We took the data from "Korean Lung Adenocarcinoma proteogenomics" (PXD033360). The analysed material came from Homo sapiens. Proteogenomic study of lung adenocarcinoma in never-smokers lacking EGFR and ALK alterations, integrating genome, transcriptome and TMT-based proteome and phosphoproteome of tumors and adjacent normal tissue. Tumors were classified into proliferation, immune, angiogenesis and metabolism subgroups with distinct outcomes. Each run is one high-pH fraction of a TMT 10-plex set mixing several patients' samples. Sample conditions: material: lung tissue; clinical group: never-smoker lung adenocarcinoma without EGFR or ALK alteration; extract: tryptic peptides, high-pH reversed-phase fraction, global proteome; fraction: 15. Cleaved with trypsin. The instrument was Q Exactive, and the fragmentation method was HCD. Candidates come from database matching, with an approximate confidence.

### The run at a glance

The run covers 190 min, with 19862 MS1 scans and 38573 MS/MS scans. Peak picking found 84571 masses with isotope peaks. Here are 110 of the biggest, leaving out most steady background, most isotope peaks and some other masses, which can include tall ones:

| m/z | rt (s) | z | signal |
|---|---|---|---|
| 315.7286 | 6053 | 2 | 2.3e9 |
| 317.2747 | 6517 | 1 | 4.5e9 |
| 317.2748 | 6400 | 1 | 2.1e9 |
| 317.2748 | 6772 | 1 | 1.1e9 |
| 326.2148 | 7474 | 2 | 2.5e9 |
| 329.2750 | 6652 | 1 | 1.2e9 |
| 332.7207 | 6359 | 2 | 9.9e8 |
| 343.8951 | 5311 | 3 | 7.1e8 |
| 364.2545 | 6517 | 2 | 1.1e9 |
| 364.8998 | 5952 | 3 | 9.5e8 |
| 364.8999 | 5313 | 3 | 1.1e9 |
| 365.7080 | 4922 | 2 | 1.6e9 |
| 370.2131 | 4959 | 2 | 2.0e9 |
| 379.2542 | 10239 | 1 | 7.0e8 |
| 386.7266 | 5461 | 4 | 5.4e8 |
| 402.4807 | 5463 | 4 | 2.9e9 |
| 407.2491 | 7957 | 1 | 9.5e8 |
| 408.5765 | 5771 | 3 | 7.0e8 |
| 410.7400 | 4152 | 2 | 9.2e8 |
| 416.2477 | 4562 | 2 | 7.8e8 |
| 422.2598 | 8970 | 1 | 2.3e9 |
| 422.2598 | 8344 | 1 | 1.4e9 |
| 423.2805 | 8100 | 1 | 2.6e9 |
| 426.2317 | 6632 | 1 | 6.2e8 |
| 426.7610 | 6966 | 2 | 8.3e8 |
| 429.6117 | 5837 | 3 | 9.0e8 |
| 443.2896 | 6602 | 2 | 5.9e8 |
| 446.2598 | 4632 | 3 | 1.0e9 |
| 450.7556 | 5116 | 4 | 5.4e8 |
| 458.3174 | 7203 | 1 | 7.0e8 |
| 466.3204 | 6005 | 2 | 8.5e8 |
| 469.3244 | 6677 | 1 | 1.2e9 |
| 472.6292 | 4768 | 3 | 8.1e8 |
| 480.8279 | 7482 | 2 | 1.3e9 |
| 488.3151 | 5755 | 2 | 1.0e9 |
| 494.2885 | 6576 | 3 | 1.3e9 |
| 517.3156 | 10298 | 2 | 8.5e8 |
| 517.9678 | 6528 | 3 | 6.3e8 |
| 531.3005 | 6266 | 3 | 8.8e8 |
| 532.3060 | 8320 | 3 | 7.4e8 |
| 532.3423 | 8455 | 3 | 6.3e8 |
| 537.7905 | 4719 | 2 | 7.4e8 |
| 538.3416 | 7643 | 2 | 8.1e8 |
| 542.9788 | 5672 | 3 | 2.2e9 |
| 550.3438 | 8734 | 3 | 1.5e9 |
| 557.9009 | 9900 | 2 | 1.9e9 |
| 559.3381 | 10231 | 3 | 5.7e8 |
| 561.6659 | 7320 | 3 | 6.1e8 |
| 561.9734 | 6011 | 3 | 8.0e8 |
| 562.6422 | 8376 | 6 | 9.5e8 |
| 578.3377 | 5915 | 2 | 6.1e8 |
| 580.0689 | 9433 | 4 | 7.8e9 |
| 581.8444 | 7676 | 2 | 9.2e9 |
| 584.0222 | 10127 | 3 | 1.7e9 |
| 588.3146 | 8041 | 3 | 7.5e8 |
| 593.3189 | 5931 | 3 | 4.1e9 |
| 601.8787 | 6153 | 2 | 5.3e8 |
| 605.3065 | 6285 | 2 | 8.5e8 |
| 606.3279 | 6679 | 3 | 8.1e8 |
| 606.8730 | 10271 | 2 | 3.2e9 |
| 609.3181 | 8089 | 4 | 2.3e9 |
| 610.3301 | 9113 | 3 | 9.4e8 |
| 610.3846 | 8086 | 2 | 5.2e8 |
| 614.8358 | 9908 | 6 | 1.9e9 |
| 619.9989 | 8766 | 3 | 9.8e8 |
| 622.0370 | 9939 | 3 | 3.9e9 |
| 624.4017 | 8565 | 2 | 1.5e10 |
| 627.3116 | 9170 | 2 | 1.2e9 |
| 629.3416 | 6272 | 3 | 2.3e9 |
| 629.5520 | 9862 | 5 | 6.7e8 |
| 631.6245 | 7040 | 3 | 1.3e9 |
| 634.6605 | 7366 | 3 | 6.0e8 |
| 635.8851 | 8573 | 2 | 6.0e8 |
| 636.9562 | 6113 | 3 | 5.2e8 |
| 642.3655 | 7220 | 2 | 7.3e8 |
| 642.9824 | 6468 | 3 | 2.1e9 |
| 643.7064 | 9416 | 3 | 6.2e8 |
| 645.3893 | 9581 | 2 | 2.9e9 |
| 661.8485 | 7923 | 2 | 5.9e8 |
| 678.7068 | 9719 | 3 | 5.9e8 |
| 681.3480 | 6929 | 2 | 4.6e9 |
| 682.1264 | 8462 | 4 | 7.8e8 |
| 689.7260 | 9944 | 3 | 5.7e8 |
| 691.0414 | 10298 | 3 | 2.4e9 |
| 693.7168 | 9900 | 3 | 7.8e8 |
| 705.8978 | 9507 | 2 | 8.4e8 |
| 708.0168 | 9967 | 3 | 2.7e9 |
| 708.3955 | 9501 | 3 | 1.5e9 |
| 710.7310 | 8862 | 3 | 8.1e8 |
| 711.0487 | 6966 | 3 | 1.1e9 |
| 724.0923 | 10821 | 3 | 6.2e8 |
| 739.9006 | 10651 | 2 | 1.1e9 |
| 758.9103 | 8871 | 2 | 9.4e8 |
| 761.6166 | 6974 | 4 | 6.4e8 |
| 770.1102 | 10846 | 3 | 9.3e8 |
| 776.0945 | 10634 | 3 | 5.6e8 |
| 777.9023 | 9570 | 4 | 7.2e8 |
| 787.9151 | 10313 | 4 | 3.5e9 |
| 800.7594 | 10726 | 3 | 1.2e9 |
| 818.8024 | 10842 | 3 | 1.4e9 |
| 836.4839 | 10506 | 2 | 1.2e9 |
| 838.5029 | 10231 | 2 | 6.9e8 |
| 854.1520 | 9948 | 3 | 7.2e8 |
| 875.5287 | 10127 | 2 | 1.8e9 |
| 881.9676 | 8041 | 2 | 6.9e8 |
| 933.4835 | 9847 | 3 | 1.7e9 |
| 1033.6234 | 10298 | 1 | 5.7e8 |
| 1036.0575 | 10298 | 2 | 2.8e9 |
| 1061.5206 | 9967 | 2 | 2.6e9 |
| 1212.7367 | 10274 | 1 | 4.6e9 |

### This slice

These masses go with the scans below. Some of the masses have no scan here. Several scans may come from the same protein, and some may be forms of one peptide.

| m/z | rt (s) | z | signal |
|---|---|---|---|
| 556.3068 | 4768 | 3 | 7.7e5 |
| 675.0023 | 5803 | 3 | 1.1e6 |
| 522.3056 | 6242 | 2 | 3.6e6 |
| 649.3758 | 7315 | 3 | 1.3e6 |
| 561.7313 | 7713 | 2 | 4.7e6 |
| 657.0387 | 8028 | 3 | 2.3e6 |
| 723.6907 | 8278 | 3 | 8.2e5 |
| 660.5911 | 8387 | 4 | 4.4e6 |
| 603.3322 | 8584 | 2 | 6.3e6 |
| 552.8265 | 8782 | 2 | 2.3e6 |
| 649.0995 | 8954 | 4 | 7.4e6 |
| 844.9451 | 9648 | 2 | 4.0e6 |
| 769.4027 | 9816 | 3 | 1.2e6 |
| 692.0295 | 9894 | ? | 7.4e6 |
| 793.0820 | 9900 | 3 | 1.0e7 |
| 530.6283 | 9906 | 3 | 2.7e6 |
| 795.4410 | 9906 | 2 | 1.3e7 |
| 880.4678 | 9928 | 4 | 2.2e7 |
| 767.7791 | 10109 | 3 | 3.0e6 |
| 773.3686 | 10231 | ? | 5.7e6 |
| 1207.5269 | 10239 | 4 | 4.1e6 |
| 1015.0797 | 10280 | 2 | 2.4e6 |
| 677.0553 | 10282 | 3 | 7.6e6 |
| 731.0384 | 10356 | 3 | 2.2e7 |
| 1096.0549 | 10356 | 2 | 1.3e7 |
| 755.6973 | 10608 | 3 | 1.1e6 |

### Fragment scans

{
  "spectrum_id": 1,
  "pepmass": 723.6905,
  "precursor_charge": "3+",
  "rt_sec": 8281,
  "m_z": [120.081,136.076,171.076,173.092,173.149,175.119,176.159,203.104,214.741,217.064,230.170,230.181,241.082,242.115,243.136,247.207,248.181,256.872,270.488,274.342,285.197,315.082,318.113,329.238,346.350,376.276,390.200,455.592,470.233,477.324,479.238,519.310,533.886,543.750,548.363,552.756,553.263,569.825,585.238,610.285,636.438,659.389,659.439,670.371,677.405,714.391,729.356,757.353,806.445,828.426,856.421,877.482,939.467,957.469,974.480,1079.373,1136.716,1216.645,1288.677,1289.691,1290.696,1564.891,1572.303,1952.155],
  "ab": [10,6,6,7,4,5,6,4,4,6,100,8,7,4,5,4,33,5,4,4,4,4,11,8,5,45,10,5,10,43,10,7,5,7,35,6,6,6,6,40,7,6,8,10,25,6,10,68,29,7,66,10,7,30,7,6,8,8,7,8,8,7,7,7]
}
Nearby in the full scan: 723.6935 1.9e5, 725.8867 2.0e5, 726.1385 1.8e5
Sequence: (+229.16)-C(+57.02)YGFVTM(+15.99)STAEEATK(+229.16)
Confidence: 99%
Not ruled out: none
Protein: Scaffold attachment factor B1 (SAFB, Q15424)
Labelled peaks: 376.28 = y1 +K(+229.16) | 477.32 = y2 +T | 548.36 = y3 +A | 677.41 = y4 +E | 806.45 = y5 +E | 877.48 = y6 +A | 390.20 = b1 +(+229.16)-C(+57.02) | 553.26 = b2 +Y | 610.29 = b3 +G | 757.35 = b4 +F | 856.42 = b5 +V | 957.47 = b6 +T | 659.39 = y4-H2O | 939.47 = b6-H2O | 729.36 = a4 | 828.43 = a5 | 173.09 = int. TA | 120.08 = immonium F | 136.08 = immonium Y | 230.17 = intact tag

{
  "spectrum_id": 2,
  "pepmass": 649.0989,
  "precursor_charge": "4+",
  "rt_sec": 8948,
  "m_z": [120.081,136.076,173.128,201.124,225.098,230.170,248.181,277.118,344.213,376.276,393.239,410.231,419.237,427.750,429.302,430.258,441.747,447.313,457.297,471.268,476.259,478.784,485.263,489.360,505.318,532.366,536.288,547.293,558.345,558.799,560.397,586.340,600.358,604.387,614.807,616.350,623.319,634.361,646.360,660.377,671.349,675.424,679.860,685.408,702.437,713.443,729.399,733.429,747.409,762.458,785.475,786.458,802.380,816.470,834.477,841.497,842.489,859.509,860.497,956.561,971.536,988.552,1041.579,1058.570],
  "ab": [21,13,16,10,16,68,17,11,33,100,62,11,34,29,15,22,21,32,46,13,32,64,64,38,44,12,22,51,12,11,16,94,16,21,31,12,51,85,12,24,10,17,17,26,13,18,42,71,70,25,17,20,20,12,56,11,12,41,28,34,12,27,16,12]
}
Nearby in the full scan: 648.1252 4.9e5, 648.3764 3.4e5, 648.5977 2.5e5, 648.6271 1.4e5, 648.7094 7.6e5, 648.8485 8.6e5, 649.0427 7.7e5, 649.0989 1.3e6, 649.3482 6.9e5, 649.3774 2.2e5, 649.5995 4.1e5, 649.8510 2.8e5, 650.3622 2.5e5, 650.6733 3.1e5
Sequence: (+229.16)-NIEVM(+15.99)NSFELLSHTVEEK(+229.16)
Confidence: 90%
Not ruled out: none
Protein: COP9 signalosome complex subunit 6 (COPS6, Q7L5N1)
Labelled peaks: 376.28 = y1 +K(+229.16) | 505.32 = y2 +E | 634.36 = y3 +E | 733.43 = y4 +V | 834.48 = y5 +T | 971.54 = y6 +H | 1058.57 = y7 +S | 344.21 = b1 +(+229.16)-N | 457.30 = b2 +I | 586.34 = b3 +E | 685.41 = b4 +V | 616.35 = y3-H2O | 816.47 = y5-H2O | 429.30 = a2 | 558.35 = a3 | 120.08 = immonium F | 230.17 = intact tag

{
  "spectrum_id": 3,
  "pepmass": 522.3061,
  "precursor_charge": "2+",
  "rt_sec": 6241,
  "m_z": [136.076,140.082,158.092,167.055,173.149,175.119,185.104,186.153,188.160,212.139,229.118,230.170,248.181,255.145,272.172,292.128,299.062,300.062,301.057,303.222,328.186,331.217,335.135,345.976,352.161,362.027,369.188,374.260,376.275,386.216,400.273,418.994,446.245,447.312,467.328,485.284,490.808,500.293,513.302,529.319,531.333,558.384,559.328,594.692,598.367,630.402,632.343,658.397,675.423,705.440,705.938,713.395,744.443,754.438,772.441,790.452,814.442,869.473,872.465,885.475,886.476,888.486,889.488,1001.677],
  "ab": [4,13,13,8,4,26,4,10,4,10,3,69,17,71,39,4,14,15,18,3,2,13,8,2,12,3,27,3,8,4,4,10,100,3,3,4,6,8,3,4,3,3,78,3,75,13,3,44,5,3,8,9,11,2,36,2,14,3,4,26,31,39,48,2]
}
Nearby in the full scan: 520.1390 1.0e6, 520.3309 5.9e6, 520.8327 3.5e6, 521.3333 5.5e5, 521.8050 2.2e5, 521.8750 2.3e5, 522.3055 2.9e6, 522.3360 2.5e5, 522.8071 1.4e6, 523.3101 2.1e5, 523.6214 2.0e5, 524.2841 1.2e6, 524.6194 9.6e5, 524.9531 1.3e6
Sequence: (+229.16)-TDLVNPR
Confidence: 99%
Not ruled out: none
Protein: Nidogen-1 (NID1, P14543) (or a close relative)
Labelled peaks: 175.12 = y1 +R | 272.17 = y2 +P | 386.22 = y3 +N | 485.28 = y4 +V | 598.37 = y5 +L | 713.40 = y6 +D | 331.22 = b1 +(+229.16)-T | 446.25 = b2 +D | 559.33 = b3 +L | 658.40 = b4 +V | 772.44 = b5 +N | 158.09 = y1-NH3 | 255.15 = y2-NH3 | 369.19 = y3-NH3 | 303.22 = a1 | 531.33 = a3 | 630.40 = a4 | 744.44 = a5 | 513.30 = prec-H2O 2+ | 229.12 = int. DL | 328.19 = int. DLV | 230.17 = intact tag

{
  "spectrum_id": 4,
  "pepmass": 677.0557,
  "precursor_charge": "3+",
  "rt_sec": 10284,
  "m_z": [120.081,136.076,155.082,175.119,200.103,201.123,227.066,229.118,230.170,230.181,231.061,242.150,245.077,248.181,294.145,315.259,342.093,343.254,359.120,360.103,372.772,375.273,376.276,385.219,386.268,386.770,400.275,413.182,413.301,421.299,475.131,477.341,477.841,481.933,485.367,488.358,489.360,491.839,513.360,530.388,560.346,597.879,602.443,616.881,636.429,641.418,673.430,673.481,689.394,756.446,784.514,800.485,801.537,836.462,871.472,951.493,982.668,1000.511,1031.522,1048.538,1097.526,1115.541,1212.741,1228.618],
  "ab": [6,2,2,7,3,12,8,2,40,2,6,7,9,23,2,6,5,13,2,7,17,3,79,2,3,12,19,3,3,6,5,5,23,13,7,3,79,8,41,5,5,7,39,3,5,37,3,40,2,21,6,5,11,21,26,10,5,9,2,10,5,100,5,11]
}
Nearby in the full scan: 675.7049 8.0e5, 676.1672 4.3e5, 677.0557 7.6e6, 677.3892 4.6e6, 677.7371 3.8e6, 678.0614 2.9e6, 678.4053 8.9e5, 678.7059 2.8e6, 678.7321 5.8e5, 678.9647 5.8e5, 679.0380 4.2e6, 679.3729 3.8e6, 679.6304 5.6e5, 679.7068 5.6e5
Sequence: (+229.16)-LGLQDDEDLQALLK(+229.16)
Confidence: 99%
Not ruled out: none
Protein: Isoform 2 of 1-phosphatidylinositol 4,5-bisphosphate phosphodiesterase delta-1 (PLCD1, P51178-2)
Labelled peaks: 376.28 = y1 +K(+229.16) | 489.36 = y2 +L | 602.44 = y3 +L | 673.48 = y4 +A | 801.54 = y5 +Q | 343.25 = b1 +(+229.16)-L | 400.28 = b2 +G | 513.36 = b3 +L | 641.42 = b4 +Q | 756.45 = b5 +D | 871.47 = b6 +D | 1000.51 = b7 +E | 1115.54 = b8 +D | 1228.62 = b9 +L | 784.51 = y5-NH3 | 1097.53 = b8-H2O | 315.26 = a1 | 485.37 = a3 | 200.10 = int. QA | 201.12 = int. DL-CO | 227.07 = int. DE-H2O | 229.12 = int. DL | 231.06 = int. DD | 242.15 = int. LQ | 245.08 = int. DE | 342.09 = int. DDE-H2O | 359.12 = int. QDD | 360.10 = int. DDE | 475.13 = int. DDED | 230.17 = intact tag

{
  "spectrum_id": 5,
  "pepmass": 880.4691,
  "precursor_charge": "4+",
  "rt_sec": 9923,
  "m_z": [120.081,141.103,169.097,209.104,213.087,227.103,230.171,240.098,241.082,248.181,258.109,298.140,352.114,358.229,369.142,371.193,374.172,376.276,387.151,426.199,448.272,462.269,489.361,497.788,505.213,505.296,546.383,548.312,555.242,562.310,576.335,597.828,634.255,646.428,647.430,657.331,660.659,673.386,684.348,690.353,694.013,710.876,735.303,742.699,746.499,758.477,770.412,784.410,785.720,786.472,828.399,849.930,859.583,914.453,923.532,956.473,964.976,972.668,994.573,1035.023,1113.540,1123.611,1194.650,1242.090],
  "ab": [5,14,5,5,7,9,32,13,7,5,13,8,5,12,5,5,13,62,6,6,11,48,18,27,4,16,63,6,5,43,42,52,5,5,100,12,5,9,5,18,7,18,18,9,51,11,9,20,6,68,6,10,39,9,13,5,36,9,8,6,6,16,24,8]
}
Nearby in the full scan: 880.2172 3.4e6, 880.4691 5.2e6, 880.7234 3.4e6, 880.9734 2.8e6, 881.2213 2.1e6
Sequence: (+229.16)-QFAPIHAEAPEFMEM(+15.99)SVEQEILVTGIK(+229.16)
Confidence: 85%
Not ruled out: none
Protein: ATP synthase F(1) complex subunit beta, mitochondrial (ATP5F1B, P06576)
Labelled peaks: 376.28 = y1 +K(+229.16) | 489.36 = y2 +I | 546.38 = y3 +G | 647.43 = y4 +T | 746.50 = y5 +V | 859.58 = y6 +L | 972.67 = y7 +I | 358.23 = b1 +(+229.16)-Q | 505.30 = b2 +F | 576.34 = b3 +A | 673.39 = b4 +P | 786.47 = b5 +I | 923.53 = b6 +H | 462.27 = b6 2+ | 994.57 = b7 +A | 497.79 = b7 2+ | 1123.61 = b8 +E | 562.31 = b8 2+ | 1194.65 = b9 +A | 597.83 = b9 2+ | 710.88 = b11 2+ +PE | 784.41 = b12 2+ +F | 849.93 = b13 2+ +M | 914.45 = b14 2+ +E | 758.48 = a5 | 141.10 = int. AP-CO | 169.10 = int. AP | 209.10 = int. HA | 227.10 = int. PE | 240.10 = int. EQ-H2O | 258.11 = int. EQ | 298.14 = int. EAP | 369.14 = int. EQE-H2O | 371.19 = int. QEI | 374.17 = int. PEF | 387.15 = int. EQE | 505.21 = int. PEFM | 634.26 = int. PEFME | 120.08 = immonium F | 230.17 = intact tag

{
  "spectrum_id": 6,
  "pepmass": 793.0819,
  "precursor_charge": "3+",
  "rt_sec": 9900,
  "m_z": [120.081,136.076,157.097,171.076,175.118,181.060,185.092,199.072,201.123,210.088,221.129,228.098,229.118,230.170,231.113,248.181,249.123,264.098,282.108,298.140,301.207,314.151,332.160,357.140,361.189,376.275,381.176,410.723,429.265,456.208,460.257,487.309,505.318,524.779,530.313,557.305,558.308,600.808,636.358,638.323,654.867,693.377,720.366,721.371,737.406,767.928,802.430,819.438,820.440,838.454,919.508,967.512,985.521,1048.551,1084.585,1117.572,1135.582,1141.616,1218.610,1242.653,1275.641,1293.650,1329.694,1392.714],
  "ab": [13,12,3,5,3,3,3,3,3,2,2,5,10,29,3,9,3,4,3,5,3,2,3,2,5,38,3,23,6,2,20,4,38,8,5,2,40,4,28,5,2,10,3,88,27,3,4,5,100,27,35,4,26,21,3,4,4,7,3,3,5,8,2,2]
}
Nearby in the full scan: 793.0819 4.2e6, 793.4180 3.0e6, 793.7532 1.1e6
Sequence: (+229.16)-AGAEYVVESTGVFTTMEK(+229.16)
Confidence: 99%
Not ruled out: none
Protein: Glyceraldehyde-3-phosphate dehydrogenase (GAPDH, P04406)
Labelled peaks: 376.28 = y1 +K(+229.16) | 505.32 = y2 +E | 636.36 = y3 +M | 737.41 = y4 +T | 838.45 = y5 +T | 985.52 = y6 +F | 1084.59 = y7 +V | 1141.62 = y8 +G | 1242.65 = y9 +T | 1329.69 = y10 +S | 301.21 = b1 +(+229.16)-A | 429.27 = b3 +GA | 558.31 = b4 +E | 721.37 = b5 +Y | 820.44 = b6 +V | 919.51 = b7 +V | 1048.55 = b8 +E | 1135.58 = b9 +S | 1293.65 = b11 +TG | 1392.71 = b12 +V | 487.31 = y2-H2O | 410.72 = y5-H2O 2+ | 967.51 = y6-H2O | 802.43 = b6-H2O | 1117.57 = b9-H2O | 1218.61 = b10-H2O | 1275.64 = b11-H2O | 530.31 = a4 | 693.38 = a5 | 157.10 = int. GV | 201.12 = int. VE-CO | 221.13 = int. FT-CO | 229.12 = int. VE | 231.11 = int. FT-H2O | 249.12 = int. FT | 120.08 = immonium F | 136.08 = immonium Y | 230.17 = intact tag

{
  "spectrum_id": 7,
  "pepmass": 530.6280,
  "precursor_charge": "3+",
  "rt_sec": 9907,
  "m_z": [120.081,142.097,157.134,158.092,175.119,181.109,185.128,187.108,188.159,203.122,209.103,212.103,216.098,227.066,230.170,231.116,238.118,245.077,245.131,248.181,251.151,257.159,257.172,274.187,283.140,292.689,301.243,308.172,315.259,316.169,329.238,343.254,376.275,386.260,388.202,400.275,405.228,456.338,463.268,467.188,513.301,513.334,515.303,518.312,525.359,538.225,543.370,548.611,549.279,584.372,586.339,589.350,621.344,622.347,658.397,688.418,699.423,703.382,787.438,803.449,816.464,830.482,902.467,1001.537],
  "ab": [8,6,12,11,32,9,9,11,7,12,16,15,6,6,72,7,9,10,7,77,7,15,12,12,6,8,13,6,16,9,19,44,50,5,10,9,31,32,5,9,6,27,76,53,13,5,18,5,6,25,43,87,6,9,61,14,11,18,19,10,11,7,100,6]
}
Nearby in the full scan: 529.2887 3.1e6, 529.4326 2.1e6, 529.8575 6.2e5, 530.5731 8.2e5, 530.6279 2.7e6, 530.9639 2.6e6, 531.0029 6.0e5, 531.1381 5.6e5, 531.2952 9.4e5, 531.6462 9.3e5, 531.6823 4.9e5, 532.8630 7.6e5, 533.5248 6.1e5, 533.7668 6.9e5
Sequence: (+229.16)-LLSDEDVALMVR
Confidence: 99%
Not ruled out: none
Protein: Neutrophil cytosol factor 4 (NCF4, Q15080)
Labelled peaks: 175.12 = y1 +R | 274.19 = y2 +V | 405.23 = y3 +M | 518.31 = y4 +L | 589.35 = y5 +A | 688.42 = y6 +V | 803.45 = y7 +D | 343.25 = b1 +(+229.16)-L | 456.34 = b2 +L | 543.37 = b3 +S | 658.40 = b4 +D | 787.44 = b5 +E | 902.47 = b6 +D | 1001.54 = b7 +V | 158.09 = y1-NH3 | 257.16 = y2-NH3 | 388.20 = y3-NH3 | 525.36 = b3-H2O | 315.26 = a1 | 157.13 = int. AL-CO | 185.13 = int. AL | 203.12 = int. MV-CO | 227.07 = int. DE-H2O | 231.12 = int. MV | 245.08 = int. DE | 245.13 = int. LM | 316.17 = int. ALM | 230.17 = intact tag

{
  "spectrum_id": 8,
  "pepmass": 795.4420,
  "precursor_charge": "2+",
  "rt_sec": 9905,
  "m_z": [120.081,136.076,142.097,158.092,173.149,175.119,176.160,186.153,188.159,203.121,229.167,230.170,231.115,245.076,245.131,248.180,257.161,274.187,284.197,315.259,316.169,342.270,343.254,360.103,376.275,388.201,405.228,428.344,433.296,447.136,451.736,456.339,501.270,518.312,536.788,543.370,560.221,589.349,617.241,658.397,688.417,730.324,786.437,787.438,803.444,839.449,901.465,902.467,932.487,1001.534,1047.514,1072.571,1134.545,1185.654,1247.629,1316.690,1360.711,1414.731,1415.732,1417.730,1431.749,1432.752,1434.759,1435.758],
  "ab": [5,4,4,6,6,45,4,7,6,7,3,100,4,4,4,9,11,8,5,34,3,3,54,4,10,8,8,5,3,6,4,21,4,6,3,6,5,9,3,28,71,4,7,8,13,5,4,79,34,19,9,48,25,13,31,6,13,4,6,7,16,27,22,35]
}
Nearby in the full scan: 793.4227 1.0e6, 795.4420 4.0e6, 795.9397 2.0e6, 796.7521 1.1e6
The same neutral mass as scan 7, in a different charge state and at about the same time. Shared peaks include scan 7's b7, y1, y2, y3, y4, y5, y6 and y7.
Sequence: (+229.16)-LLSDEDVALMVR
Confidence: 99%
Not ruled out: none
Protein: Neutrophil cytosol factor 4 (NCF4, Q15080)
Labelled peaks: 175.12 = y1 +R | 274.19 = y2 +V | 405.23 = y3 +M | 518.31 = y4 +L | 589.35 = y5 +A | 688.42 = y6 +V | 803.44 = y7 +D | 932.49 = y8 +E | 1047.51 = y9 +D | 1134.55 = y10 +S | 1247.63 = y11 +L | 343.25 = b1 +(+229.16)-L | 456.34 = b2 +L | 543.37 = b3 +S | 658.40 = b4 +D | 787.44 = b5 +E | 902.47 = b6 +D | 1001.53 = b7 +V | 1072.57 = b8 +A | 1185.65 = b9 +L | 1316.69 = b10 +M | 158.09 = y1-NH3 | 257.16 = y2-NH3 | 388.20 = y3-NH3 | 315.26 = a1 | 428.34 = a2 | 786.44 = prec-H2O 2+ | 203.12 = int. MV-CO | 231.12 = int. MV | 245.08 = int. DE | 245.13 = int. LM | 284.20 = int. VAL | 316.17 = int. ALM | 360.10 = int. DED | 447.14 = int. SDED | 230.17 = intact tag

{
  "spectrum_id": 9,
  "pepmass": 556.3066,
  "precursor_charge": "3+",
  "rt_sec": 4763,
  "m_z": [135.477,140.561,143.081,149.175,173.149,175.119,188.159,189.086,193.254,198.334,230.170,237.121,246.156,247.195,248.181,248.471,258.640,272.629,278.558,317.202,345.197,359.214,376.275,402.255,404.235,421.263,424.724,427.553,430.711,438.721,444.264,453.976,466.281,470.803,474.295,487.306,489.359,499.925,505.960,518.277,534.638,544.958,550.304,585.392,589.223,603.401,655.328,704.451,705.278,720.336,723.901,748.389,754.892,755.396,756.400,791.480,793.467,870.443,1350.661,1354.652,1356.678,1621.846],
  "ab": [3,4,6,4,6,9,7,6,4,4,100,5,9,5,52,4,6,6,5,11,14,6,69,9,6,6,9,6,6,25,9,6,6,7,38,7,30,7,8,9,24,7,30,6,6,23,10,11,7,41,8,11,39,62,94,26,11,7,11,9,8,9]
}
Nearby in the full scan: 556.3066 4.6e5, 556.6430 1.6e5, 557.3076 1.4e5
Sequence: (+229.16)-SSNSDRSTNLK(+229.16)
Confidence: 99%
Not ruled out: none
Protein: Scaffold attachment factor B1 (SAFB, Q15424)
Labelled peaks: 376.28 = y1 +K(+229.16) | 489.36 = y2 +L | 603.40 = y3 +N | 704.45 = y4 +T | 791.48 = y5 +S | 474.30 = y6 2+ +R | 317.20 = b1 +(+229.16)-S | 404.24 = b2 +S | 518.28 = b3 +N | 720.34 = b5 +SD | 438.72 = b6 2+ +R | 585.39 = y3-H2O | 550.30 = prec-H2O 3+ | 230.17 = intact tag

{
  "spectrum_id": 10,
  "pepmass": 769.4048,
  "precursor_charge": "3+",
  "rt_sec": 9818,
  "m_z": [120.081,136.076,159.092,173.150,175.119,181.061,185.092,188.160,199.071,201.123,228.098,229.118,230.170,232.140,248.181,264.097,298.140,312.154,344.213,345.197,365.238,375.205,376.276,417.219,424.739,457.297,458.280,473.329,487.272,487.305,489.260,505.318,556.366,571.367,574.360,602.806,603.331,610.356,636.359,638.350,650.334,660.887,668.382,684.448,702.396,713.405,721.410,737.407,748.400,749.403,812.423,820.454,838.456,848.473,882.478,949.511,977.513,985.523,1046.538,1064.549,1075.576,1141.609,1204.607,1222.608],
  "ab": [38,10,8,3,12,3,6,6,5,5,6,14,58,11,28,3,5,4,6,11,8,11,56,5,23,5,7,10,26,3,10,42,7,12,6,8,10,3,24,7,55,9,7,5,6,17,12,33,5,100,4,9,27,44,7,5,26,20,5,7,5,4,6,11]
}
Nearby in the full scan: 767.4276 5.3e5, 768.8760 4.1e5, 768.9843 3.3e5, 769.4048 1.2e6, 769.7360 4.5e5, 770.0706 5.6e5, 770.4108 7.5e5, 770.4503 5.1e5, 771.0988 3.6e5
Compared with scan 6, the neutral mass is about 71.03 Da lighter. The peaks in common include scan 6's y1, y2, y3, y4, y5, y6 and y8. Moved by the same mass: scan 6's b4 to 487.27 (b3 here), b5 to 650.33 (b4 here), b6 to 749.40 (b5 here), b7 to 848.47 (b6 here), b8 to 977.51 (b7 here).
Sequence: (+229.16)-GAEYVVESTGVFTTMEK(+229.16)
Confidence: 99%
Not ruled out: none
Protein: Glyceraldehyde-3-phosphate dehydrogenase (GAPDH, P04406)
Labelled peaks: 376.28 = y1 +K(+229.16) | 505.32 = y2 +E | 636.36 = y3 +M | 737.41 = y4 +T | 838.46 = y5 +T | 985.52 = y6 +F | 1141.61 = y8 +GV | 487.27 = b3 +(+229.16)-GAE | 650.33 = b4 +Y | 749.40 = b5 +V | 848.47 = b6 +V | 977.51 = b7 +E | 1064.55 = b8 +S | 1222.61 = b10 +TG | 487.31 = y2-H2O | 1046.54 = b8-H2O | 1204.61 = b10-H2O | 721.41 = a5 | 201.12 = int. VE-CO | 229.12 = int. VE | 120.08 = immonium F | 136.08 = immonium Y | 230.17 = intact tag

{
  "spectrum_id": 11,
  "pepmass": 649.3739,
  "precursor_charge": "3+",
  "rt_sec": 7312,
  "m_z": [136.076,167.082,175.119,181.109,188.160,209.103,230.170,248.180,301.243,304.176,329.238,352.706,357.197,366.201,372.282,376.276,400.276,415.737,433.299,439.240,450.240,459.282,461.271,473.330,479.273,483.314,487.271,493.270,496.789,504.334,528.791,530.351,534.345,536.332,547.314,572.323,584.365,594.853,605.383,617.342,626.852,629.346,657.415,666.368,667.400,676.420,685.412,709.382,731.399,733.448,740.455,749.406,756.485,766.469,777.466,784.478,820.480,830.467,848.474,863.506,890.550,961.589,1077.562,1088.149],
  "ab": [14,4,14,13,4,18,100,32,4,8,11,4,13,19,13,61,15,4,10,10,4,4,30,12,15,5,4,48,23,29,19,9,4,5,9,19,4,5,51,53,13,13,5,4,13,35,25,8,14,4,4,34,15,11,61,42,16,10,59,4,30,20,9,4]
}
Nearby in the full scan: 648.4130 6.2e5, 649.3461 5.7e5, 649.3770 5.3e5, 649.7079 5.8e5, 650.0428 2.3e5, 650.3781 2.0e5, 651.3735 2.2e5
Sequence: (+229.16)-GLM(+15.99)TTVHAITATQK(+229.16)
Confidence: 99%
Not ruled out: none
Protein: Glyceraldehyde-3-phosphate dehydrogenase (GAPDH, P04406)
Labelled peaks: 376.28 = y1 +K(+229.16) | 504.33 = y2 +Q | 605.38 = y3 +T | 676.42 = y4 +A | 777.47 = y5 +T | 890.55 = y6 +I | 961.59 = y7 +A | 830.47 = y13 2+ | 400.28 = b2 +(+229.16)-GL | 547.31 = b3 +M(+15.99) | 749.41 = b5 +TT | 848.47 = b6 +V | 493.27 = b7 2+ +H | 528.79 = b8 2+ +A | 483.31 = b3-CH4SO | 584.37 = b4-CH4SO | 685.41 = b5-CH4SO | 731.40 = b5-H2O | 784.48 = b6-CH4SO | 626.85 = b10-H2O 2+ | 372.28 = a2 | 820.48 = a6 | 181.11 = int. HA-CO | 209.10 = int. HA | 230.17 = intact tag

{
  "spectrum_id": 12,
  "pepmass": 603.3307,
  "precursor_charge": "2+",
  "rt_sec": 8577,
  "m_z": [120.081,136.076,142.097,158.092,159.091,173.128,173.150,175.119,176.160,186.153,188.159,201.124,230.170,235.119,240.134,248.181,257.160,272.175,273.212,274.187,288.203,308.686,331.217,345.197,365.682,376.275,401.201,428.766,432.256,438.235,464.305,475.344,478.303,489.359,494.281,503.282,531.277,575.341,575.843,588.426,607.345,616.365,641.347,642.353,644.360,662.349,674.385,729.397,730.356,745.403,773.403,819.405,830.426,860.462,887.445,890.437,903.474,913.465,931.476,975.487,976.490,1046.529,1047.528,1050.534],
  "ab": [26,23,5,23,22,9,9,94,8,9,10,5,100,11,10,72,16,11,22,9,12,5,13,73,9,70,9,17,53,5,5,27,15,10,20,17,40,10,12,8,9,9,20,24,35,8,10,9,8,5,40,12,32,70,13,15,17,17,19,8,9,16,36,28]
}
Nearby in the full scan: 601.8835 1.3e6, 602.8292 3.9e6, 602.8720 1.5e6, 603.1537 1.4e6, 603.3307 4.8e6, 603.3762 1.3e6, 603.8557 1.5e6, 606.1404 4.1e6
Sequence: (+229.16)-DWLEGTVR with an M+1 precursor
Confidence: 99%
Not ruled out: none
Protein: Neutrophil cytosol factor 4 (NCF4, Q15080)
Labelled peaks: 175.12 = y1 +R | 274.19 = y2 +V | 432.26 = y4 +GT | 674.39 = y6 +LE | 860.46 = y7 +W | 345.20 = b1 +(+229.16)-D | 531.28 = b2 +W | 644.36 = b3 +L | 773.40 = b4 +E | 830.43 = b5 +G | 931.48 = b6 +T | 158.09 = y1-NH3 | 257.16 = y2-NH3 | 913.47 = b6-H2O | 503.28 = a2 | 616.37 = a3 | 745.40 = a4 | 903.47 = a6 | 173.13 = int. TV-CO | 201.12 = int. TV | 401.20 = int. LEGT | 159.09 = immonium W | 230.17 = intact tag

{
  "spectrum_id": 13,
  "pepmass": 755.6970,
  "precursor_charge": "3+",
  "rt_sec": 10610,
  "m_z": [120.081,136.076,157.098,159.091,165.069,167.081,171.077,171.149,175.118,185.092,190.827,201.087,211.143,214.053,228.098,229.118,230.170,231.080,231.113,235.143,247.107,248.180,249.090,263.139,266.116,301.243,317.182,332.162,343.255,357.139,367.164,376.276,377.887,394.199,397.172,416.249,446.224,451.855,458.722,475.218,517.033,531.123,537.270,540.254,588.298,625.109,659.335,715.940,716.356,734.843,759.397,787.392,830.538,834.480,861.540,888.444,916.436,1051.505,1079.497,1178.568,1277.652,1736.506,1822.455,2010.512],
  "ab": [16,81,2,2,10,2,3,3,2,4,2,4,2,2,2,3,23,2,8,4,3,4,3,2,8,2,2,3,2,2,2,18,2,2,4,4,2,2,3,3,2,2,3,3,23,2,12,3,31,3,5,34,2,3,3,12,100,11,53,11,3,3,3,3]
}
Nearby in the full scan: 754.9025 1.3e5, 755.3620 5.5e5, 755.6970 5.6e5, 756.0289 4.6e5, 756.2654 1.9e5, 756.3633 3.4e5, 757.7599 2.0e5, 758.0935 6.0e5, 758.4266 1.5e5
Sequence: (+229.16)-WGDAGAEYVVESTGVFTTM(+15.99)
Confidence: 90%
Not ruled out: none
Protein: Glyceraldehyde-3-phosphate dehydrogenase (GAPDH, P04406)
Labelled peaks: 416.25 = b1 +(+229.16)-W | 588.30 = b3 +GD | 659.34 = b4 +A | 716.36 = b5 +G | 787.39 = b6 +A | 916.44 = b7 +E | 1079.50 = b8 +Y | 1178.57 = b9 +V | 249.09 = y2-H2O | 759.40 = a6 | 888.44 = a7 | 1051.51 = a8 | 157.10 = int. GV | 201.09 = int. AE | 229.12 = int. VE | 235.14 = int. YV-CO | 263.14 = int. YV | 120.08 = immonium F | 136.08 = immonium Y | 159.09 = immonium W | 230.17 = intact tag

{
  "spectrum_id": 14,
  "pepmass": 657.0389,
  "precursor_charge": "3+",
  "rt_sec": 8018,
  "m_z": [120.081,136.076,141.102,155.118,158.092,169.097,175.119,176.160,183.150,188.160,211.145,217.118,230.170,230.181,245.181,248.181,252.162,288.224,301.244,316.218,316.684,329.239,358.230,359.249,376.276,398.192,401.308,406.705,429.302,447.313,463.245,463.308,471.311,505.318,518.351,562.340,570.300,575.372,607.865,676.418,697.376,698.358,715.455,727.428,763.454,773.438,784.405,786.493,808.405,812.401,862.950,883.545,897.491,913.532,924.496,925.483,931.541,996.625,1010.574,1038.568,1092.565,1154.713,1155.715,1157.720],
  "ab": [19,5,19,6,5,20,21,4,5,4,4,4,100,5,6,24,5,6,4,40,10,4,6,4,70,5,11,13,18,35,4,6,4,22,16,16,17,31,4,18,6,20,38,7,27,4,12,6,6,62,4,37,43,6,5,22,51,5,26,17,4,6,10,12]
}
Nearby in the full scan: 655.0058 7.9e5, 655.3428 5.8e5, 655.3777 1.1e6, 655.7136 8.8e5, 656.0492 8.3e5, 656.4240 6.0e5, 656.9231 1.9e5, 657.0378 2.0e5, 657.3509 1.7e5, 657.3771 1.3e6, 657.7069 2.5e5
Sequence: DGRGALQNIIPASTGAAK(+229.16)
Confidence: 99%
Not ruled out: none
Protein: Glyceraldehyde-3-phosphate dehydrogenase (GAPDH, P04406)
Labelled peaks: 376.28 = y1 +K(+229.16) | 447.31 = y2 +A | 518.35 = y3 +A | 575.37 = y4 +G | 676.42 = y5 +T | 763.45 = y6 +S | 931.54 = y8 +PA | 1157.72 = y10 +II | 570.30 = b6 | 698.36 = b7 +Q | 812.40 = b8 +N | 406.71 = b8 2+ | 925.48 = b9 +I | 463.25 = b9 2+ | 1038.57 = b10 +I | 359.25 = y1-NH3 | 429.30 = y2-H2O | 913.53 = y8-H2O | 398.19 = b8-NH3 2+ | 784.41 = a8 | 897.49 = a9 | 1010.57 = a10 | 141.10 = int. PA-CO | 169.10 = int. PA | 183.15 = int. IP-CO | 211.15 = int. IP | 230.17 = intact tag

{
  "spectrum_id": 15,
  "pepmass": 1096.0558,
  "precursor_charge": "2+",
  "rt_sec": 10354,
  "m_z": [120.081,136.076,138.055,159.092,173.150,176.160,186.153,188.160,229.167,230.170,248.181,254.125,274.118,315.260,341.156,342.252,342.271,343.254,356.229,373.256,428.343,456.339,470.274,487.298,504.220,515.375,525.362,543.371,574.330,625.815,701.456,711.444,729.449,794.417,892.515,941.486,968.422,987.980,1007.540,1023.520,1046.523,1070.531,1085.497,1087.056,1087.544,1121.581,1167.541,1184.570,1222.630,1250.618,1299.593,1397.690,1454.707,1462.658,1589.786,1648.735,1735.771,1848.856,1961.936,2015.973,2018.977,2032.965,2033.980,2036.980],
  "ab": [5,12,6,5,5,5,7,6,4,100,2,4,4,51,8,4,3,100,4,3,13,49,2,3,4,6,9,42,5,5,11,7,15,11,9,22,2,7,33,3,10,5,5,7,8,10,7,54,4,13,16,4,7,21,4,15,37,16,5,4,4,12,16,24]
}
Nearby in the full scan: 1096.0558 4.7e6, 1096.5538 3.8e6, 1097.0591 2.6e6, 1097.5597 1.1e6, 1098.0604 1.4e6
Sequence: (+229.16)-LISWYDNEFGYSNRVV
Confidence: 99%
Not ruled out: none
Protein: Glyceraldehyde-3-phosphate dehydrogenase (GAPDH, P04406)
Labelled peaks: 373.26 = y3 +RVV | 487.30 = y4 +N | 574.33 = y5 +S | 794.42 = y7 +GY | 941.49 = y8 +F | 1070.53 = y9 +E | 1184.57 = y10 +N | 1299.59 = y11 +D | 1462.66 = y12 +Y | 1648.74 = y13 +W | 1735.77 = y14 +S | 1848.86 = y15 +I | 343.25 = b1 +(+229.16)-L | 456.34 = b2 +I | 543.37 = b3 +S | 729.45 = b4 +W | 892.52 = b5 +Y | 1007.54 = b6 +D | 1121.58 = b7 +N | 1250.62 = b8 +E | 1397.69 = b9 +F | 1454.71 = b10 +G | 987.98 = b14 2+ | 356.23 = y3-NH3 | 470.27 = y4-NH3 | 1167.54 = y10-NH3 | 525.36 = b3-H2O | 711.44 = b4-H2O | 315.26 = a1 | 428.34 = a2 | 515.38 = a3 | 701.46 = a4 | 1222.63 = a8 | 1087.06 = prec-H2O 2+ | 1087.54 = prec-NH3 2+ | 274.12 = int. SW | 120.08 = immonium F | 136.08 = immonium Y | 159.09 = immonium W | 230.17 = intact tag

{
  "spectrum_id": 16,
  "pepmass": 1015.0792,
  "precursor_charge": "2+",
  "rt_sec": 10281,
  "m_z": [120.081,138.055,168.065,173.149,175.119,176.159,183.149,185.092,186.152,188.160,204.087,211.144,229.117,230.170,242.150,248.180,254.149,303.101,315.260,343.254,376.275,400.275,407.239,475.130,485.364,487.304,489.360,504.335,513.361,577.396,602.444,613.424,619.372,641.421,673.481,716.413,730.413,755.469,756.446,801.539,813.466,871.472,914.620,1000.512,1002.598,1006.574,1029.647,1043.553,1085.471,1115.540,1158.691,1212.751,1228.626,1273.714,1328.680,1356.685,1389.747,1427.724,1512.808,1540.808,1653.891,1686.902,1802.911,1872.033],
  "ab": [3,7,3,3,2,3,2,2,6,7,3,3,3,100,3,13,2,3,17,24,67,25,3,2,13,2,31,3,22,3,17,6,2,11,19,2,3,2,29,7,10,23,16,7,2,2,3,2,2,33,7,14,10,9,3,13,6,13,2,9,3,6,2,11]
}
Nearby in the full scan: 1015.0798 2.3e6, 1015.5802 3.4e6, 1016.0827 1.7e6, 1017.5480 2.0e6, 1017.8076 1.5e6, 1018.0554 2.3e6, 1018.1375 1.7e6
Same neutral mass as scan 4, in a different charge state and at about the same time. Recurring here: that scan's b7, b8, b9, y1, y2, y3, y4 and y5.
Sequence: (+229.16)-LGLQDDEDLQALLK(+229.16)
Confidence: 99%
Not ruled out: none
Protein: Isoform 2 of 1-phosphatidylinositol 4,5-bisphosphate phosphodiesterase delta-1 (PLCD1, P51178-2)
Labelled peaks: 376.28 = y1 +K(+229.16) | 489.36 = y2 +L | 602.44 = y3 +L | 673.48 = y4 +A | 801.54 = y5 +Q | 914.62 = y6 +L | 1029.65 = y7 +D | 1158.69 = y8 +E | 1273.71 = y9 +D | 1686.90 = y13 | 343.25 = b1 +(+229.16)-L | 400.28 = b2 +G | 513.36 = b3 +L | 641.42 = b4 +Q | 756.45 = b5 +D | 871.47 = b6 +D | 1000.51 = b7 +E | 1115.54 = b8 +D | 1228.63 = b9 +L | 1356.69 = b10 +Q | 1427.72 = b11 +A | 1540.81 = b12 +L | 1653.89 = b13 +L | 315.26 = a1 | 485.36 = a3 | 613.42 = a4 | 1512.81 = a12 | 1006.57 = prec-NH3 2+ | 229.12 = int. DL | 242.15 = int. LQ | 475.13 = int. DDED | 230.17 = intact tag

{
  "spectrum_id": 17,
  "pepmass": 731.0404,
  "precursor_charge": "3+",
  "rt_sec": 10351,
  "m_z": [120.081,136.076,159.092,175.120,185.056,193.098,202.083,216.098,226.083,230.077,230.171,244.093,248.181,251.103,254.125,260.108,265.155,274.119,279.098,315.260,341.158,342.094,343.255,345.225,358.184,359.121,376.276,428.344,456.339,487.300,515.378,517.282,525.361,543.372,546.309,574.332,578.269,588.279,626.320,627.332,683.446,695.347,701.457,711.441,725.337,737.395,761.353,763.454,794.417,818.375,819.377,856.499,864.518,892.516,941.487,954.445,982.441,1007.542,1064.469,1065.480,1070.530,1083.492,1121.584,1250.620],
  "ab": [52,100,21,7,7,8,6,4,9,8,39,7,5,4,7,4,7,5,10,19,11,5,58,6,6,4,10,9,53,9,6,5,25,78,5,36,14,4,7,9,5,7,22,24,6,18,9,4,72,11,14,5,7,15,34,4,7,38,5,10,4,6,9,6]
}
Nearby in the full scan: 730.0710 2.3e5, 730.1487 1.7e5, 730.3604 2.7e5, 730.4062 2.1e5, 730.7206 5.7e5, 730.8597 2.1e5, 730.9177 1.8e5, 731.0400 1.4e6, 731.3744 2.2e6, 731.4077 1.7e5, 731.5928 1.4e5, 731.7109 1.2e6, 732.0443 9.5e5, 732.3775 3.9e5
The same neutral mass as scan 15, in a different charge state and at about the same time. Shared peaks include that scan's b6, b7, b8, y4, y5, y7, y8 and y9.
Sequence: (+229.16)-LISWYDNEFGYSNRVV
Confidence: 99%
Not ruled out: none
Protein: Glyceraldehyde-3-phosphate dehydrogenase (GAPDH, P04406)
Labelled peaks: 487.30 = y4 | 574.33 = y5 +S | 737.40 = y6 +Y | 794.42 = y7 +G | 941.49 = y8 +F | 1070.53 = y9 +E | 343.26 = b1 +(+229.16)-L | 456.34 = b2 +I | 543.37 = b3 +S | 892.52 = b5 +WY | 1007.54 = b6 +D | 1121.58 = b7 +N | 1250.62 = b8 +E | 525.36 = b3-H2O | 711.44 = b4-H2O | 315.26 = a1 | 428.34 = a2 | 515.38 = a3 | 864.52 = a5 | 202.08 = int. SN | 216.10 = int. NE-CO | 226.08 = int. NE-H2O | 230.08 = int. DN | 244.09 = int. NE | 251.10 = int. YS | 274.12 = int. SW | 279.10 = int. YD | 358.18 = int. SNR | 359.12 = int. DNE | 120.08 = immonium F | 136.08 = immonium Y | 159.09 = immonium W | 230.17 = intact tag

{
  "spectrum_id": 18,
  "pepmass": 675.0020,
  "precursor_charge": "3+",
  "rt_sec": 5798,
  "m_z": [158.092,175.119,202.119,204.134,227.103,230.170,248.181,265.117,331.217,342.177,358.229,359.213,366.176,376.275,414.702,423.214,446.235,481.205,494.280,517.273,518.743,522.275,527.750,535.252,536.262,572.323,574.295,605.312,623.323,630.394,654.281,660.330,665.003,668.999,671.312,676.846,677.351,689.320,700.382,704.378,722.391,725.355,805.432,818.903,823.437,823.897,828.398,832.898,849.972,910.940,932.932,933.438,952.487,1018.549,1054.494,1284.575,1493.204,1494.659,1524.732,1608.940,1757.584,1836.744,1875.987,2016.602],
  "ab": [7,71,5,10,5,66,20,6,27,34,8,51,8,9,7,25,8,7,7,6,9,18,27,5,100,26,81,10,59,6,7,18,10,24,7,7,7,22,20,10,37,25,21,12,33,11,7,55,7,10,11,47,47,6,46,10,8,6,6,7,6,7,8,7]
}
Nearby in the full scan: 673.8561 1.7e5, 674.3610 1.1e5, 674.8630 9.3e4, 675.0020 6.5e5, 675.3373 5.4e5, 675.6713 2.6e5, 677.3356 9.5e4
Sequence: (+229.16)-EYTVTEPERDGASPSR
Confidence: 99%
Not ruled out: none
Protein: Nidogen-1 (NID1, P14543)
Labelled peaks: 175.12 = y1 +R | 446.24 = y4 +SPS | 517.27 = y5 +A | 574.30 = y6 +G | 689.32 = y7 +D | 423.21 = y8 2+ +R | 536.26 = y10 2+ +PE | 359.21 = b1 +(+229.16)-E | 522.28 = b2 +Y | 623.32 = b3 +T | 722.39 = b4 +V | 823.44 = b5 +T | 952.49 = b6 +E | 725.36 = b10 2+ | 832.90 = b13 2+ +GAS | 158.09 = y1-NH3 | 342.18 = y3-NH3 | 671.31 = y7-H2O | 828.40 = y8-NH3 | 414.70 = y8-NH3 2+ | 1054.49 = y10-NH3 | 527.75 = y10-NH3 2+ | 1284.58 = y12-NH3 | 605.31 = b3-H2O | 704.38 = b4-H2O | 805.43 = b5-H2O | 823.90 = b13-H2O 2+ | 331.22 = a1 | 494.28 = a2 | 669.00 = prec-H2O 3+ | 227.10 = int. EP | 265.12 = int. YT | 230.17 = intact tag

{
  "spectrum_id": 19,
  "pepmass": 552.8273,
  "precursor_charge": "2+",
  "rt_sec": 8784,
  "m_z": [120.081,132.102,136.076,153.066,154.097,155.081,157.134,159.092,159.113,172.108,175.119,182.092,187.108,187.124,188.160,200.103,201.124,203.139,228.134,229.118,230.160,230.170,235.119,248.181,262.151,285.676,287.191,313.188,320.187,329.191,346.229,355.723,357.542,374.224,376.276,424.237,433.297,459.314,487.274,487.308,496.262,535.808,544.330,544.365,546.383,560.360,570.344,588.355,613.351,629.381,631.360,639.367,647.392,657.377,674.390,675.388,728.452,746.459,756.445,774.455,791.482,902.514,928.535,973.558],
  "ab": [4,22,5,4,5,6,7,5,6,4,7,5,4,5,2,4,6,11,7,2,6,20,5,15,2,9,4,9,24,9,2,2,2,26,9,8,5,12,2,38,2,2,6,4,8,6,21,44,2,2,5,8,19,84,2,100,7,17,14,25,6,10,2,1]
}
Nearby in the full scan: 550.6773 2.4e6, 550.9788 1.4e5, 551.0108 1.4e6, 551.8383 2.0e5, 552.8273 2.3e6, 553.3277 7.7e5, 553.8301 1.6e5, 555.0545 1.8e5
Sequence: (+229.16)-GSITSVQAI
Confidence: 99%
Not ruled out: none
Protein: ATP synthase F(1) complex subunit beta, mitochondrial (ATP5F1B, P06576)
Labelled peaks: 132.10 = y1 +I | 203.14 = y2 +A | 287.19 = b1 +(+229.16)-G | 374.22 = b2 +S | 487.31 = b3 +I | 588.36 = b4 +T | 675.39 = b5 +S | 774.46 = b6 +V | 902.51 = b7 +Q | 973.56 = b8 +A | 313.19 = y3-H2O | 570.34 = b4-H2O | 657.38 = b5-H2O | 756.45 = b6-H2O | 346.23 = a2 | 459.31 = a3 | 560.36 = a4 | 647.39 = a5 | 746.46 = a6 | 159.11 = int. SV-CO | 172.11 = int. QA-CO | 187.11 = int. SV | 200.10 = int. QA | 201.12 = int. SI | 228.13 = int. VQ | 230.17 = intact tag

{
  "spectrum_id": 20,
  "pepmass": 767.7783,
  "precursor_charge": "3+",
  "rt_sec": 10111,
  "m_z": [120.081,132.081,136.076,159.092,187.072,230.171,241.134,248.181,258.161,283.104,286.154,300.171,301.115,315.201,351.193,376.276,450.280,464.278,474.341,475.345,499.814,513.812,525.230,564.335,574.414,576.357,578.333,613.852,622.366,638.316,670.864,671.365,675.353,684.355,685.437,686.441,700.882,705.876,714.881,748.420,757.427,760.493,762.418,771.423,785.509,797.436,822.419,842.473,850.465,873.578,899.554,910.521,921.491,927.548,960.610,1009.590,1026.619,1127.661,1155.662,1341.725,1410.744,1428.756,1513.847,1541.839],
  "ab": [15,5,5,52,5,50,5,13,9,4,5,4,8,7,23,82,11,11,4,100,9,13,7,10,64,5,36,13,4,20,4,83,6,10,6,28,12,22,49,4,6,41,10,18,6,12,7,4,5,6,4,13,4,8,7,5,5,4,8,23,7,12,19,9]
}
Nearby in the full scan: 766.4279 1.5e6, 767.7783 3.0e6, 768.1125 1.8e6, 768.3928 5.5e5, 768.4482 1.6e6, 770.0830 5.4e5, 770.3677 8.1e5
Sequence: (+229.16)-AERDILVEADSLWVVK(+229.16)
Confidence: 99%
Not ruled out: none
Protein: Serine/threonine-protein kinase 38 (STK38, Q15208)
Labelled peaks: 376.28 = y1 +K(+229.16) | 475.35 = y2 +V | 574.41 = y3 +V | 760.49 = y4 +W | 873.58 = y5 +L | 960.61 = y6 +S | 351.19 = b4 2+ | 927.55 = b6 +IL | 464.28 = b6 2+ | 1026.62 = b7 +V | 513.81 = b7 2+ | 1155.66 = b8 +E | 578.33 = b8 2+ | 613.85 = b9 2+ +A | 1341.73 = b10 +D | 671.37 = b10 2+ | 1428.76 = b11 +S | 714.88 = b11 2+ | 1541.84 = b12 +L | 771.42 = b12 2+ | 684.36 = b4-NH3 | 797.44 = b5-NH3 | 910.52 = b6-NH3 | 1009.59 = b7-NH3 | 1410.74 = b11-H2O | 705.88 = b11-H2O 2+ | 762.42 = b12-H2O 2+ | 899.55 = a6 | 1127.66 = a8 | 1513.85 = a12 | 187.07 = int. AD | 258.16 = int. WV-CO | 286.15 = int. WV | 300.17 = int. LW | 159.09 = immonium W | 230.17 = intact tag

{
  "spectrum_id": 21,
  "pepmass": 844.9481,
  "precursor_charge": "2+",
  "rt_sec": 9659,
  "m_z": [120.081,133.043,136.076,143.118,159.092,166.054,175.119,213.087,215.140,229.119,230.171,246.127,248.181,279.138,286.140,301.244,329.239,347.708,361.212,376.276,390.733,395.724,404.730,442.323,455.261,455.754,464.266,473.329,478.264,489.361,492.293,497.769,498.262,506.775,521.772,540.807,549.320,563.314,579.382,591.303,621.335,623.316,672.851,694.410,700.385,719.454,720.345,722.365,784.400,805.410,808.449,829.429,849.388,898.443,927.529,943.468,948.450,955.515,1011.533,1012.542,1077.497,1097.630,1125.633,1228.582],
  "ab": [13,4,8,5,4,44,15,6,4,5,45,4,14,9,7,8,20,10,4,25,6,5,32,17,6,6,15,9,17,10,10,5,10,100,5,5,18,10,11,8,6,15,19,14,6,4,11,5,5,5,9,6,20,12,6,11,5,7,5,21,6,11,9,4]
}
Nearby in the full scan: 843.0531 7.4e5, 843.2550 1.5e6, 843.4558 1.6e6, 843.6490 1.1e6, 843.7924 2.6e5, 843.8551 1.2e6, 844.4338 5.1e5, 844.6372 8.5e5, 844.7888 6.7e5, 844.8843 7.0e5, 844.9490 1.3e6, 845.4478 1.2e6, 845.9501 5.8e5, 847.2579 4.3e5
Sequence: (+229.16)-VIHDNFGIVEGLM(+15.99)
Confidence: 99%
Not ruled out: none
Protein: Glyceraldehyde-3-phosphate dehydrogenase (GAPDH, P04406)
Labelled peaks: 166.05 = y1 +M(+15.99) | 279.14 = y2 +L | 329.24 = b1 +(+229.16)-V | 442.32 = b2 +I | 579.38 = b3 +H | 694.41 = b4 +D | 808.45 = b5 +N | 955.52 = b6 +F | 478.26 = b6 2+ | 1012.54 = b7 +G | 506.78 = b7 2+ | 1125.63 = b8 +I | 563.31 = b8 2+ | 215.14 = y2-CH4SO | 497.77 = b7-H2O 2+ | 498.26 = b7-NH3 2+ | 301.24 = a1 | 927.53 = a6 | 1097.63 = a8 | 229.12 = int. VE | 286.14 = int. VEG | 120.08 = immonium F | 230.17 = intact tag

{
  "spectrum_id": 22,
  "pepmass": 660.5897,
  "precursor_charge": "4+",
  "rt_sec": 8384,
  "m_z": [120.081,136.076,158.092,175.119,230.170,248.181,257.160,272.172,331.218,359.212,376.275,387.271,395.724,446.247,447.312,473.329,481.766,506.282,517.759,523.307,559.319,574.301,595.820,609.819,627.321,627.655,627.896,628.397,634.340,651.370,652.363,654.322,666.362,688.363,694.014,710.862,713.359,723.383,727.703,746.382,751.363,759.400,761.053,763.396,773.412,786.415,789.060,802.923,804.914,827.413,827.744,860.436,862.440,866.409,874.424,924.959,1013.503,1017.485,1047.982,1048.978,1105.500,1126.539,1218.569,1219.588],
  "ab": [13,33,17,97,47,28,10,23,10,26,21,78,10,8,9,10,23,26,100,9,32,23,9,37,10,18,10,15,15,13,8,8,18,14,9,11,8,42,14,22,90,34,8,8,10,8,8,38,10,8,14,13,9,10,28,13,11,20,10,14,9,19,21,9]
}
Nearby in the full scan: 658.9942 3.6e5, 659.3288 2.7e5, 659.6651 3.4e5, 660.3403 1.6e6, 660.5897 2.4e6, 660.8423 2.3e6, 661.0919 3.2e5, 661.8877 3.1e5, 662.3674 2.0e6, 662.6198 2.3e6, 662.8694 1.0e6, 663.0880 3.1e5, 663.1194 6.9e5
Sequence: (+229.16)-EFQREDIALNYRDAEGDLVR with an M+1 precursor
Confidence: 99%
Not ruled out: none
Protein: Neutrophil cytosol factor 4 (NCF4, Q15080)
Labelled peaks: 175.12 = y1 +R | 387.27 = y3 +LV | 559.32 = y5 +GD | 688.36 = y6 +E | 759.40 = y7 +A | 874.42 = y8 +D | 654.32 = y11 2+ +NYR | 710.86 = y12 2+ +L | 746.38 = y13 2+ +A | 802.92 = y14 2+ +I | 860.44 = y15 2+ +D | 924.96 = y16 2+ +E | 359.21 = b1 +(+229.16)-E | 506.28 = b2 +F | 634.34 = b3 +Q | 395.72 = b4 2+ +R | 517.76 = b6 2+ +ED | 574.30 = b7 2+ +I | 609.82 = b8 2+ +A | 666.36 = b9 2+ +L | 723.38 = b10 2+ +N | 804.91 = b11 2+ +Y | 627.32 = b13 3+ +RD | 694.01 = b15 3+ +AE | 1126.54 = b17 2+ +GD | 751.36 = b17 3+ | 789.06 = b18 3+ +L | 158.09 = y1-NH3 | 257.16 = y2-NH3 | 1013.50 = y9-NH3 | 773.41 = b4-NH3 | 1017.49 = b6-NH3 | 331.22 = a1 | 120.08 = immonium F | 136.08 = immonium Y | 230.17 = intact tag | 627.66 = b13 3+ M+1

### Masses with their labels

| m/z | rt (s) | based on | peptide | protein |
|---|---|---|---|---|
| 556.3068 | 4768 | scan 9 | (+229.16)-SSNSDRSTNLK(+229.16) | SAFB |
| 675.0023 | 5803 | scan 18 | (+229.16)-EYTVTEPERDGASPSR | NID1 |
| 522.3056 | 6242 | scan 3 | (+229.16)-TDLVNPR | NID1 (or a close relative) |
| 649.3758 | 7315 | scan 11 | (+229.16)-GLM(+15.99)TTVHAITATQK(+229.16) | GAPDH |
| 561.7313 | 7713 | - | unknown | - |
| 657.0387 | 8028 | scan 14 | DGRGALQNIIPASTGAAK(+229.16) | GAPDH |
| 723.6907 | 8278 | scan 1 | (+229.16)-C(+57.02)YGFVTM(+15.99)STAEEATK(+229.16) | SAFB |
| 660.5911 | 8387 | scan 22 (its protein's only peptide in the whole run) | (+229.16)-EFQREDIALNYRDAEGDLVR with an M+1 precursor | NCF4 (rests on one peptide) |
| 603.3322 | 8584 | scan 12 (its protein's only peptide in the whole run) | (+229.16)-DWLEGTVR with an M+1 precursor | NCF4 (rests on one peptide) |
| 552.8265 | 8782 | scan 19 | (+229.16)-GSITSVQAI | ATP5F1B |
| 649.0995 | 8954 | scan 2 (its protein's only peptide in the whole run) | (+229.16)-NIEVM(+15.99)NSFELLSHTVEEK(+229.16) | COPS6 (rests on one peptide) |
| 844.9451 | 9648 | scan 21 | (+229.16)-VIHDNFGIVEGLM(+15.99) | GAPDH |
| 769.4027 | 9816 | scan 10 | (+229.16)-GAEYVVESTGVFTTMEK(+229.16) | GAPDH |
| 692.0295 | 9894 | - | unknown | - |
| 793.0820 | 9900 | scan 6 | (+229.16)-AGAEYVVESTGVFTTMEK(+229.16) | GAPDH |
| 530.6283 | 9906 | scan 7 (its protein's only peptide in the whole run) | (+229.16)-LLSDEDVALMVR | NCF4 (rests on one peptide) |
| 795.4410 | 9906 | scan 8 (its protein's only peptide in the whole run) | (+229.16)-LLSDEDVALMVR | NCF4 (rests on one peptide) |
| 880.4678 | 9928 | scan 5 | (+229.16)-QFAPIHAEAPEFMEM(+15.99)SVEQEILVTGIK(+229.16) | ATP5F1B |
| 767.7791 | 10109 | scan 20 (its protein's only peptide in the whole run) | (+229.16)-AERDILVEADSLWVVK(+229.16) | STK38 (rests on one peptide) |
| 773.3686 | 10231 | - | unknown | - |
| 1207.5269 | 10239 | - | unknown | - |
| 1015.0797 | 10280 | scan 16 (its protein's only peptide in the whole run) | (+229.16)-LGLQDDEDLQALLK(+229.16) | PLCD1 (rests on one peptide) |
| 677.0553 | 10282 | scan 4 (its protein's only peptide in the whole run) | (+229.16)-LGLQDDEDLQALLK(+229.16) | PLCD1 (rests on one peptide) |
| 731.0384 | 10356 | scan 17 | (+229.16)-LISWYDNEFGYSNRVV | GAPDH |
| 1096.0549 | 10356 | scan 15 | (+229.16)-LISWYDNEFGYSNRVV | GAPDH |
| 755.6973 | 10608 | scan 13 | (+229.16)-WGDAGAEYVVESTGVFTTM(+15.99) | GAPDH |

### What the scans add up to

- Scans 1 and 9: 2 peptides of Scaffold attachment factor B1 (SAFB, Q15424). These scans cover residues 448-462 and 504-514 of its 915 residues.
- Scans 3 and 18: 2 peptides of Nidogen-1 (NID1, P14543). These scans cover residues 588-603 and 1061-1067 of its 1247 residues. 1 of the peptides could also come from a close relative.
- Scans 5 and 19: 2 peptides of ATP synthase F(1) complex subunit beta, mitochondrial (ATP5F1B, P06576). These scans cover residues 162-188 and 352-360 of its 529 residues.
- Scans 6, 10, 11, 13, 14, 15, 17 and 21: 7 peptides of Glyceraldehyde-3-phosphate dehydrogenase (GAPDH, P04406). These scans cover residues 87-107, 163-186, 198-215 and 310-325 of its 335 residues.
- Scans 7, 8, 12 and 22: 3 peptides of Neutrophil cytosol factor 4 (NCF4, Q15080). These scans cover residues 206-213 and 277-308 of its 339 residues.